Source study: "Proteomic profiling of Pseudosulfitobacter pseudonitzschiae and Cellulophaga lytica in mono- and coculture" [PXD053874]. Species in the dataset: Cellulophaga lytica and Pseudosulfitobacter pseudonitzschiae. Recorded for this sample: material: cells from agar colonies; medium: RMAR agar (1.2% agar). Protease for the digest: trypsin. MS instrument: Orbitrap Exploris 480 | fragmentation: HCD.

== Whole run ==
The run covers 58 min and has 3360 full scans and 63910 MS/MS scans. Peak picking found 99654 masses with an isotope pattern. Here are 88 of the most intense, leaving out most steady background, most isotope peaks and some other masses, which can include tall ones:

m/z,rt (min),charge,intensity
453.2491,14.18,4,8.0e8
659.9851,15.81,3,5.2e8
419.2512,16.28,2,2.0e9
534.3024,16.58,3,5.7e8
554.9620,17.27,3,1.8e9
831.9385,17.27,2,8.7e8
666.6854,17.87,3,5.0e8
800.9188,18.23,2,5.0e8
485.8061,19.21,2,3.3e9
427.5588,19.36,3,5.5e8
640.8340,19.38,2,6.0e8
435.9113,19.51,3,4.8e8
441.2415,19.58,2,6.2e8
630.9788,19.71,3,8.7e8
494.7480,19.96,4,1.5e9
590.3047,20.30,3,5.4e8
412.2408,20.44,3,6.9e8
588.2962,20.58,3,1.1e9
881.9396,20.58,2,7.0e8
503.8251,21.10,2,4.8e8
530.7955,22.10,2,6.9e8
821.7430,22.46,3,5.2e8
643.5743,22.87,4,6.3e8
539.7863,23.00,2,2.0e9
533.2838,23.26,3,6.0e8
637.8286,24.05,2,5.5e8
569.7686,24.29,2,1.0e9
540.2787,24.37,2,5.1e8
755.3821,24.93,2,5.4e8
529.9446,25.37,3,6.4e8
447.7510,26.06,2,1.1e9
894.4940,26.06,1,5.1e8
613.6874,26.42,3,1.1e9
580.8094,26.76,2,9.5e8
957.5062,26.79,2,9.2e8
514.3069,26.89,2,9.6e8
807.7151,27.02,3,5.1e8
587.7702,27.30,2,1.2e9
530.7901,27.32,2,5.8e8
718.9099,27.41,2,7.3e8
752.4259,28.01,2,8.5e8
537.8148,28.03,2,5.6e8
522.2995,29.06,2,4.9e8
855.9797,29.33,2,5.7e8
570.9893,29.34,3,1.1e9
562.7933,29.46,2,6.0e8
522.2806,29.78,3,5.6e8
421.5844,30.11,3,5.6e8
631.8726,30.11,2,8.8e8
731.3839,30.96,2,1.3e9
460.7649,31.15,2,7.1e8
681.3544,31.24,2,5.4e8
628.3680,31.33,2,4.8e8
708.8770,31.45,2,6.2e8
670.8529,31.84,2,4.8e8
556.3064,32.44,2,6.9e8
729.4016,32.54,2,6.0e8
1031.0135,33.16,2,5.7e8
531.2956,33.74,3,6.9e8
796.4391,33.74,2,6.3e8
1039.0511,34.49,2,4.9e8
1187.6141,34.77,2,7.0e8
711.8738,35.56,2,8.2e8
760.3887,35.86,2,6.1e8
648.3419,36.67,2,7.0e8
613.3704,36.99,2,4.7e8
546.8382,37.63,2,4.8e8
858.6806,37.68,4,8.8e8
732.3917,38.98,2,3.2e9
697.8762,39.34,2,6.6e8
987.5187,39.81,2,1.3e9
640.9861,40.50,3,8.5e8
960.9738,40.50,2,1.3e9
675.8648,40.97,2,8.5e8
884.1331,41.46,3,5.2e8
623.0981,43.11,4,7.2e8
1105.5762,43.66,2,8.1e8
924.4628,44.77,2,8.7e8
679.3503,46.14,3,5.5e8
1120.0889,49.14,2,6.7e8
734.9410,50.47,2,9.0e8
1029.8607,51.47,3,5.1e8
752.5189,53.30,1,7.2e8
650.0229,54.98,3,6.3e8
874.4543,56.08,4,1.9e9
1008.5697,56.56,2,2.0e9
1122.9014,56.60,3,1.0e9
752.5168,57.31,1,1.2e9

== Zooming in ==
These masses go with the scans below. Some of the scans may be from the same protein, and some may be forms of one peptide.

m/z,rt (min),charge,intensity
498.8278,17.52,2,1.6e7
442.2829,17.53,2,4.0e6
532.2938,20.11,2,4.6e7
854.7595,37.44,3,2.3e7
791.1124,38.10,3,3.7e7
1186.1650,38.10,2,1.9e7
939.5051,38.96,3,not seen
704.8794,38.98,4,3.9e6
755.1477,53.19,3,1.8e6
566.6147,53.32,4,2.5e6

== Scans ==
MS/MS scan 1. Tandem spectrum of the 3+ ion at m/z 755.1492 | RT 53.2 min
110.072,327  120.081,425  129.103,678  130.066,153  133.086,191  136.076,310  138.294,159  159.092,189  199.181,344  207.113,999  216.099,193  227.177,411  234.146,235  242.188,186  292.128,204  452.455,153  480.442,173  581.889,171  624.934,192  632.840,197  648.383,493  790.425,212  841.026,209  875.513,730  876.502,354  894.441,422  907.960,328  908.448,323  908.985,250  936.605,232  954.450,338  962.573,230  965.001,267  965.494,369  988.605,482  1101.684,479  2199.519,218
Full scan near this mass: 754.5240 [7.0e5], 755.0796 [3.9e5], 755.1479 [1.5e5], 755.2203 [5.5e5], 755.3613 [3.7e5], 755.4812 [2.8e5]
Top hit: IILKDPAVKAILINIFGGIVR 0.90
Source protein: Succinate--CoA ligase [ADP-forming] subunit beta (sucC, F0RFX9)
Labelled peaks: 120.08 is immonium F | 199.18 is a2 | 227.18 is b2 | 581.89 is b11(2+) | 648.38 is y6 | 841.03 is y16(2+) | 875.51 is y8 | 962.57 is y18(2+) | 988.61 is y9 | 1101.68 is y10

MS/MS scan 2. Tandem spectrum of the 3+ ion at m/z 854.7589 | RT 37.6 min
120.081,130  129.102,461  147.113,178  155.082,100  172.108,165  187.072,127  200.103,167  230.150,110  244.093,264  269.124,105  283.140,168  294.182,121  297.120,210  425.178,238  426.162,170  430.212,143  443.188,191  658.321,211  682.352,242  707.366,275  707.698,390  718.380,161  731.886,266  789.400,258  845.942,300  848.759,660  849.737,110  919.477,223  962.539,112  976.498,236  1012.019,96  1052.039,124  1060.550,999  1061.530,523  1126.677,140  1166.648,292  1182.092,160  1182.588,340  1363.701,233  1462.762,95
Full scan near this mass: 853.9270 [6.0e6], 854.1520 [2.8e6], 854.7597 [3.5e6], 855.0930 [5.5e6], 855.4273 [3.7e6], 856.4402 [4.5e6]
Top hit: QAGGEPANFLDVGGTADAARVEAAFK 0.90
Source protein: Succinate--CoA ligase [ADP-forming] subunit beta (sucC, F0RFX9)
Labelled peaks: 120.08 is immonium F | 129.10 is y1-H2O | 147.11 is y1 | 172.11 is a2 | 187.07 is int GE | 200.10 is b2 | 244.09 is int GGE | 283.14 is int PAN | 294.18 is y2 | 297.12 is b4-NH3 | 425.18 is b5-H2O | 426.16 is b5-NH3 | 430.21 is int PANF | 443.19 is b5 | 658.32 is int PANFLD | 682.35 is y14(2+) | 731.89 is y15(2+) | 789.40 is y16(2+) | 845.94 is y17(2+) | 848.76 is prec-H2O(3+) | 919.48 is y18(2+) | 962.54 is y9 | 976.50 is y19(2+) | 1012.02 is y20(2+) | 1052.04 is y21-NH3(2+) | 1060.55 is y21(2+) | 1182.09 is y24(2+) | 1182.59 is y24(2+)+i | 1363.70 is y14 | 1462.76 is y15

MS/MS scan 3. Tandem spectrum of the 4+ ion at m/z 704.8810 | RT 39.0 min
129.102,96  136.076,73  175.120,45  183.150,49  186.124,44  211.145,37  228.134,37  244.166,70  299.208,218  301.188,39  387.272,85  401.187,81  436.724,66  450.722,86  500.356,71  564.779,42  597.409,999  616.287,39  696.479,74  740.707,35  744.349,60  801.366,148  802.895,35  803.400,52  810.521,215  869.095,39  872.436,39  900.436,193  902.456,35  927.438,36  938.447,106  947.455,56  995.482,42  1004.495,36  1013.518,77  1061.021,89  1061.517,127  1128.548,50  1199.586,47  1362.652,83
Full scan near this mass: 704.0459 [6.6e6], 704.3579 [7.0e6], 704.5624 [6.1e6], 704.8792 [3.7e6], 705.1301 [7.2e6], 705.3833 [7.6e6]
Top hit: C[+71.0371]DRVAQGVIDAYKNMGTINVPIIVR 0.90
Source protein: Succinate--CoA ligase [ADP-forming] subunit beta (sucC, F0RFX9)
Labelled peaks: 136.08 is immonium Y | 175.12 is y1 | 183.15 is int PI-CO | 211.15 is int PI | 228.13 is int IN | 299.21 is y5(2+) | 387.27 is y3 | 401.19 is b7(2+) | 450.72 is b8(2+) | 500.36 is y4 | 564.78 is b10(2+) | 597.41 is y5 | 616.29 is b5 | 696.48 is y6 | 740.71 is b20(3+) | 744.35 is b6 | 801.37 is b7 | 802.90 is b14(2+) | 803.40 is b14(2+)+i | 810.52 is y7 | 872.44 is a8 | 900.44 is b8 | 938.45 is b17-H2O(2+) | 947.46 is b17(2+) | 995.48 is b18-NH3(2+) | 1013.52 is b9 | 1061.02 is b19(2+) | 1061.52 is b19(2+)+i | 1128.55 is b10 | 1199.59 is b11 | 1362.65 is b12

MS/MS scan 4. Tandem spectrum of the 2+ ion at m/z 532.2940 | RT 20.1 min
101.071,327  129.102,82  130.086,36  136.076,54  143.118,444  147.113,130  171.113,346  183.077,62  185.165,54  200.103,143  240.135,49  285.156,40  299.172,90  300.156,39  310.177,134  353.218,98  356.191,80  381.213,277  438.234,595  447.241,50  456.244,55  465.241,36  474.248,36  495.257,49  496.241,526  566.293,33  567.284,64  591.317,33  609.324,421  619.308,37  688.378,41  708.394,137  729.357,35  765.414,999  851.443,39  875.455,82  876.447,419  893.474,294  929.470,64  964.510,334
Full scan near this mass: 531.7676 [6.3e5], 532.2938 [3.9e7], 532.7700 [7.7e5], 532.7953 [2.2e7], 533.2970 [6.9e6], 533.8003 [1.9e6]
Top hit: VAQGVIDAYK 0.99
Source protein: Succinate--CoA ligase [ADP-forming] subunit beta (sucC, F0RFX9)
Labelled peaks: 101.07 is immonium Q | 129.10 is y1-H2O | 130.09 is y1-NH3 | 136.08 is immonium Y | 143.12 is a2 | 147.11 is y1 | 171.11 is b2 | 200.10 is int AQ | 285.16 is int QGV | 299.17 is b3 | 300.16 is int IDA | 310.18 is y2 | 356.19 is b4 | 381.21 is y3 | 438.23 is b5-NH3 | 447.24 is y8(2+) | 474.25 is y9-NH3(2+) | 496.24 is y4 | 591.32 is y5-H2O | 609.32 is y5 | 708.39 is y6 | 765.41 is y7 | 875.46 is y8-H2O | 876.45 is y8-NH3 | 893.47 is y8 | 964.51 is y9

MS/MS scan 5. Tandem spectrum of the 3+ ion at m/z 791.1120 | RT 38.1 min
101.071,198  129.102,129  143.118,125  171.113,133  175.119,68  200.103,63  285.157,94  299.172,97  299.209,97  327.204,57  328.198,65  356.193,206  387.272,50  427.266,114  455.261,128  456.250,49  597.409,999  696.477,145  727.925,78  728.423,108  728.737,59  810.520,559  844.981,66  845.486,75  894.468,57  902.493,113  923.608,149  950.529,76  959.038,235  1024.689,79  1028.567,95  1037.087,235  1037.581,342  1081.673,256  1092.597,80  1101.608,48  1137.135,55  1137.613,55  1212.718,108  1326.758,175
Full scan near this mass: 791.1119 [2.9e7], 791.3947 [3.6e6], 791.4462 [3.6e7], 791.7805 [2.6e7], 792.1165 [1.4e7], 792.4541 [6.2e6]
Relative to scan 4, this peptide measures about 1307.74 Da heavier. The peaks in common include scan 4's b2, b3 and b4.
Top hit: VAQGVIDAYKNMGTINVPIIVR 0.99
Source protein: Succinate--CoA ligase [ADP-forming] subunit beta (sucC, F0RFX9)
Labelled peaks: 101.07 is immonium Q | 143.12 is a2 | 171.11 is b2 | 175.12 is y1 | 200.10 is int AQ | 285.16 is int QGV | 299.17 is b3 | 299.21 is y5(2+) | 327.20 is int INV | 328.20 is a4 | 356.19 is b4 | 387.27 is y3 | 427.27 is a5 | 455.26 is b5 | 597.41 is y5 | 696.48 is y6 | 727.93 is y13(2+) | 728.42 is y13(2+)+i | 810.52 is y7 | 844.98 is y15(2+) | 845.49 is y15(2+)+i | 902.49 is y16(2+) | 923.61 is y8 | 950.53 is y17-NH3(2+) | 959.04 is y17(2+) | 1028.57 is y19-NH3(2+) | 1037.09 is y19(2+) | 1037.58 is y19(2+)+i | 1081.67 is y10 | 1092.60 is y20-NH3(2+) | 1212.72 is y11 | 1326.76 is y12

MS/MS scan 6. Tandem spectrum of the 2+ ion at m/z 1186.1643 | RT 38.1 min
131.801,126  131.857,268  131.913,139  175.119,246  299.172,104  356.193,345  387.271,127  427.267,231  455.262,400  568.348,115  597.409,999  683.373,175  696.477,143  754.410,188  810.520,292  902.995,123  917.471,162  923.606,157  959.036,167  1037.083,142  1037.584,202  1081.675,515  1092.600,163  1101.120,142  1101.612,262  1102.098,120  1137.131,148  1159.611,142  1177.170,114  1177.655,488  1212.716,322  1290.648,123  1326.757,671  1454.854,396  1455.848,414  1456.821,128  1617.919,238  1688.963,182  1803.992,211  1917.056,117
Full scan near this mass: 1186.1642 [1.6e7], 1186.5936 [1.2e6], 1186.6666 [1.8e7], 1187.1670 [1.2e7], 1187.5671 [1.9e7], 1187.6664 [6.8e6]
Same neutral mass as scan 5, at another charge and at about the same time. Recurring here: that scan's y6, y7, y8, y10, y11, y12, y17(2+) and y19(2+).
Top hit: VAQGVIDAYKNMGTINVPIIVR 0.99
Source protein: Succinate--CoA ligase [ADP-forming] subunit beta (sucC, F0RFX9)
Labelled peaks: 175.12 is y1 | 299.17 is b3 | 356.19 is b4 | 387.27 is y3 | 427.27 is a5 | 455.26 is b5 | 568.35 is b6 | 597.41 is y5 | 683.37 is b7 | 696.48 is y6 | 754.41 is b8 | 810.52 is y7 | 917.47 is b9 | 923.61 is y8 | 959.04 is y17(2+) | 1037.08 is y19(2+) | 1037.58 is y19(2+)+i | 1081.68 is y10 | 1092.60 is y20-NH3(2+) | 1101.12 is y20(2+) | 1101.61 is y20(2+)+i | 1159.61 is b11 | 1177.66 is prec-NH3(2+) | 1212.72 is y11 | 1290.65 is b12 | 1326.76 is y12 | 1454.85 is y13 | 1455.85 is y13+i | 1617.92 is y14 | 1688.96 is y15 | 1803.99 is y16 | 1917.06 is y17

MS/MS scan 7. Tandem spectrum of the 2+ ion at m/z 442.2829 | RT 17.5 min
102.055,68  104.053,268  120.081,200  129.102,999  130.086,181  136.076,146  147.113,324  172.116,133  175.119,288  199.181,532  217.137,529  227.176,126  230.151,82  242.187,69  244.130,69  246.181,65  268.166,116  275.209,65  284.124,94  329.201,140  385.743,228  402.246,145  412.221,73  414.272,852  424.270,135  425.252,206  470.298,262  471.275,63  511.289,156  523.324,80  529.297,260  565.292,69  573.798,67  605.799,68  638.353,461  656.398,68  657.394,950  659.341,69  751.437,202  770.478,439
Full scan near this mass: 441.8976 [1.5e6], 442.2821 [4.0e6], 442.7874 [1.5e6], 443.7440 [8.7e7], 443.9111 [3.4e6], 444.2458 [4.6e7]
Top hit: ILKDPAVK 0.90
Source protein: Succinate--CoA ligase [ADP-forming] subunit beta (sucC, F0RFX9)
Labelled peaks: 129.10 is y1-H2O | 130.09 is y1-NH3 | 147.11 is y1 | 199.18 is a2 | 227.18 is b2 | 242.19 is int LK | 244.13 is int KD | 246.18 is y2 | 268.17 is int PAV | 284.12 is int DPA | 329.20 is y6(2+) | 385.74 is y7(2+) | 412.22 is int KDPA | 414.27 is y4 | 470.30 is b4 | 511.29 is y5-H2O | 529.30 is y5 | 657.39 is y6 | 770.48 is y7

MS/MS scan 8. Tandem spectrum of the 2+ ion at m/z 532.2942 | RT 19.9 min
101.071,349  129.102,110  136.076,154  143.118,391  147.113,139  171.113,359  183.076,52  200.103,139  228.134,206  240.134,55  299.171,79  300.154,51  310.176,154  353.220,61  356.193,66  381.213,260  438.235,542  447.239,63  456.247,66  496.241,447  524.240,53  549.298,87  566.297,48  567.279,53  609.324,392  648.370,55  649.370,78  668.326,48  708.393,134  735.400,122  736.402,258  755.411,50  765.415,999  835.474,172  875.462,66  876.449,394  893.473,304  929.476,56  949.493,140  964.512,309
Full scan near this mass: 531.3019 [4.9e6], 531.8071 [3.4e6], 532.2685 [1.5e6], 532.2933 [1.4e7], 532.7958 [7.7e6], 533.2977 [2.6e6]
Same precursor as scan 4 and at about the same time. Shared peaks include that scan's y3, y4, y5, y6, y7, y8, y8(2+) and y9.
Top hit: VAQGVIDAYK 0.99
Source protein: Succinate--CoA ligase [ADP-forming] subunit beta (sucC, F0RFX9)
Labelled peaks: 101.07 is immonium Q | 129.10 is y1-H2O | 136.08 is immonium Y | 143.12 is a2 | 147.11 is y1 | 171.11 is b2 | 200.10 is int AQ | 299.17 is b3 | 300.15 is int IDA | 310.18 is y2 | 356.19 is b4 | 381.21 is y3 | 438.24 is b5-NH3 | 447.24 is y8(2+) | 496.24 is y4 | 609.32 is y5 | 708.39 is y6 | 736.40 is b8-H2O | 765.42 is y7 | 875.46 is y8-H2O | 876.45 is y8-NH3 | 893.47 is y8 | 964.51 is y9

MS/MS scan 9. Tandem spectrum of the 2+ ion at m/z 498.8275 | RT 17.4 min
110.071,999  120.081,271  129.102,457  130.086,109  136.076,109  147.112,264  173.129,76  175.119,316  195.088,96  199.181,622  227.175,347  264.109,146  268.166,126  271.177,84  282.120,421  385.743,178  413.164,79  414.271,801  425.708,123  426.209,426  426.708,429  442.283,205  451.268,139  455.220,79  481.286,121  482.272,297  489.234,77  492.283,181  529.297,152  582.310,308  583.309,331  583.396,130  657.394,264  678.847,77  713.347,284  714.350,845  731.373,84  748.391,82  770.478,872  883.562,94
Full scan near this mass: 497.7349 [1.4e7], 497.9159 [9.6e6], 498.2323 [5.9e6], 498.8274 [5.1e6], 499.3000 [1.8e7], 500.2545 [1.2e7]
Compared with scan 7, this peptide measures about 113.09 Da heavier. Shared peaks include that scan's b2, y1, y4, y5, y6, y7 and y7(2+).
Top hit: IILKDPAVK 0.99
Source protein: Succinate--CoA ligase [ADP-forming] subunit beta (sucC, F0RFX9)
Labelled peaks: 129.10 is y1-H2O | 130.09 is y1-NH3 | 147.11 is y1 | 199.18 is a2 | 227.18 is b2 | 268.17 is int PAV | 385.74 is y7(2+) | 414.27 is y4 | 442.28 is y8(2+) | 529.30 is y5 | 657.39 is y6 | 770.48 is y7 | 883.56 is y8
Probable co-eluting peptide: SGHMMYLR, charge 2, m/z 497.74; its peaks: 175.12 is y1 | 282.12 is b3 | 451.27 is y3 | 582.31 is y4 | 713.35 is y5

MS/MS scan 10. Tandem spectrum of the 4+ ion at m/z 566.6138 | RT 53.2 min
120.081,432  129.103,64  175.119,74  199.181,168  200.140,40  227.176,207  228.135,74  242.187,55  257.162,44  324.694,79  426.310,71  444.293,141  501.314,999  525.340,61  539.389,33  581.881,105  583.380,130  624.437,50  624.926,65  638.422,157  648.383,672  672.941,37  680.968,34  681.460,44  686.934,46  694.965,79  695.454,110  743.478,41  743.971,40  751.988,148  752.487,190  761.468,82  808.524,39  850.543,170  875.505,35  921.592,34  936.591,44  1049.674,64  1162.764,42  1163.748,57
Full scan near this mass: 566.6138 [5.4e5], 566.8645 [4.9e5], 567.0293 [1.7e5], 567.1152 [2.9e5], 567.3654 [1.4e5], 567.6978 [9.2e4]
The same neutral mass as scan 1, in a different charge state and at about the same time. Shared peaks include scan 1's b2, b11(2+), y6 and y8.
Top hit: IILKDPAVKAILINIFGGIVR 0.99
Source protein: Succinate--CoA ligase [ADP-forming] subunit beta (sucC, F0RFX9)
Labelled peaks: 120.08 is immonium F | 175.12 is y1 | 199.18 is a2 | 200.14 is int KA | 227.18 is b2 | 228.14 is int IN | 242.19 is int LK | 257.16 is y2-NH3 | 324.69 is y6(2+) | 426.31 is int KAIL | 444.29 is y4 | 501.31 is y5 | 525.34 is b10(2+) | 581.88 is b11(2+) | 583.38 is b5 | 638.42 is b12(2+) | 648.38 is y6 | 694.97 is b13(2+) | 743.48 is b14-NH3(2+) | 751.99 is b14(2+) | 752.49 is b14(2+)+i | 761.47 is y7 | 808.52 is b15(2+) | 850.54 is b8 | 875.51 is y8 | 1049.67 is b10 | 1162.76 is b11

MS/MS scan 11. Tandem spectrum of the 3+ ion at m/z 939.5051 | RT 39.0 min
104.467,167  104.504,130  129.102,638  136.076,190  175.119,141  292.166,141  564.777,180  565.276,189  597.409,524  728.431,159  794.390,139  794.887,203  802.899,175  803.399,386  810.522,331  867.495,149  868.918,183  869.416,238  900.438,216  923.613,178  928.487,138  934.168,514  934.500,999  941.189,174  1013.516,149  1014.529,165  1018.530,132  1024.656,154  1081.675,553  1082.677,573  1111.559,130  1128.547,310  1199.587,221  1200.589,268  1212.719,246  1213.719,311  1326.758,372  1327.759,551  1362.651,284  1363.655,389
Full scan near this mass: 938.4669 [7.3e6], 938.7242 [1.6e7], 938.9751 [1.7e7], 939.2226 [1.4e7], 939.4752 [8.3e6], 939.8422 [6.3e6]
Same neutral mass as scan 3, at another charge and at about the same time. The peaks in common include that scan's b10, b10(2+), b11, b12, b14(2+), y1, y5 and y7.
Top hit: C[+71.0371]DRVAQGVIDAYKNMGTINVPIIVR 0.90
Source protein: Succinate--CoA ligase [ADP-forming] subunit beta (sucC, F0RFX9)
Labelled peaks: 136.08 is immonium Y | 175.12 is y1 | 564.78 is b10(2+) | 565.28 is b10(2+)+i | 597.41 is y5 | 794.39 is b14-NH3(2+) | 794.89 is b14-NH3(2+)+i | 802.90 is b14(2+) | 810.52 is y7 | 900.44 is b8 | 923.61 is y8 | 1013.52 is b9 | 1014.53 is b9+i | 1024.66 is y9 | 1081.68 is y10 | 1082.68 is y10+i | 1128.55 is b10 | 1199.59 is b11 | 1200.59 is b11+i | 1212.72 is y11 | 1213.72 is y11+i | 1326.76 is y12 | 1327.76 is y12+i | 1362.65 is b12 | 1363.66 is b12+i

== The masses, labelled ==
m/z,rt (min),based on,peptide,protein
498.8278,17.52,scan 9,IILKDPAVK,sucC
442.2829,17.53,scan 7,ILKDPAVK,sucC
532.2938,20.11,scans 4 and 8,VAQGVIDAYK,sucC
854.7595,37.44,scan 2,QAGGEPANFLDVGGTADAARVEAAFK,sucC
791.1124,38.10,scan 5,VAQGVIDAYKNMGTINVPIIVR,sucC
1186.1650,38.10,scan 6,VAQGVIDAYKNMGTINVPIIVR,sucC
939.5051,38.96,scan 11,C[+71.0371]DRVAQGVIDAYKNMGTINVPIIVR,sucC
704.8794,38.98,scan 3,C[+71.0371]DRVAQGVIDAYKNMGTINVPIIVR,sucC
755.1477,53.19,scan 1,IILKDPAVKAILINIFGGIVR,sucC
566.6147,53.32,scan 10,IILKDPAVKAILINIFGGIVR,sucC

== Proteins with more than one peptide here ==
- Scans 1, 2, 3, 4, 5, 6, 7, 8, 9, 10 and 11: 7 peptides of Succinate--CoA ligase [ADP-forming] subunit beta (sucC, F0RFX9). These scans cover residues 287-358 of its 396 residues.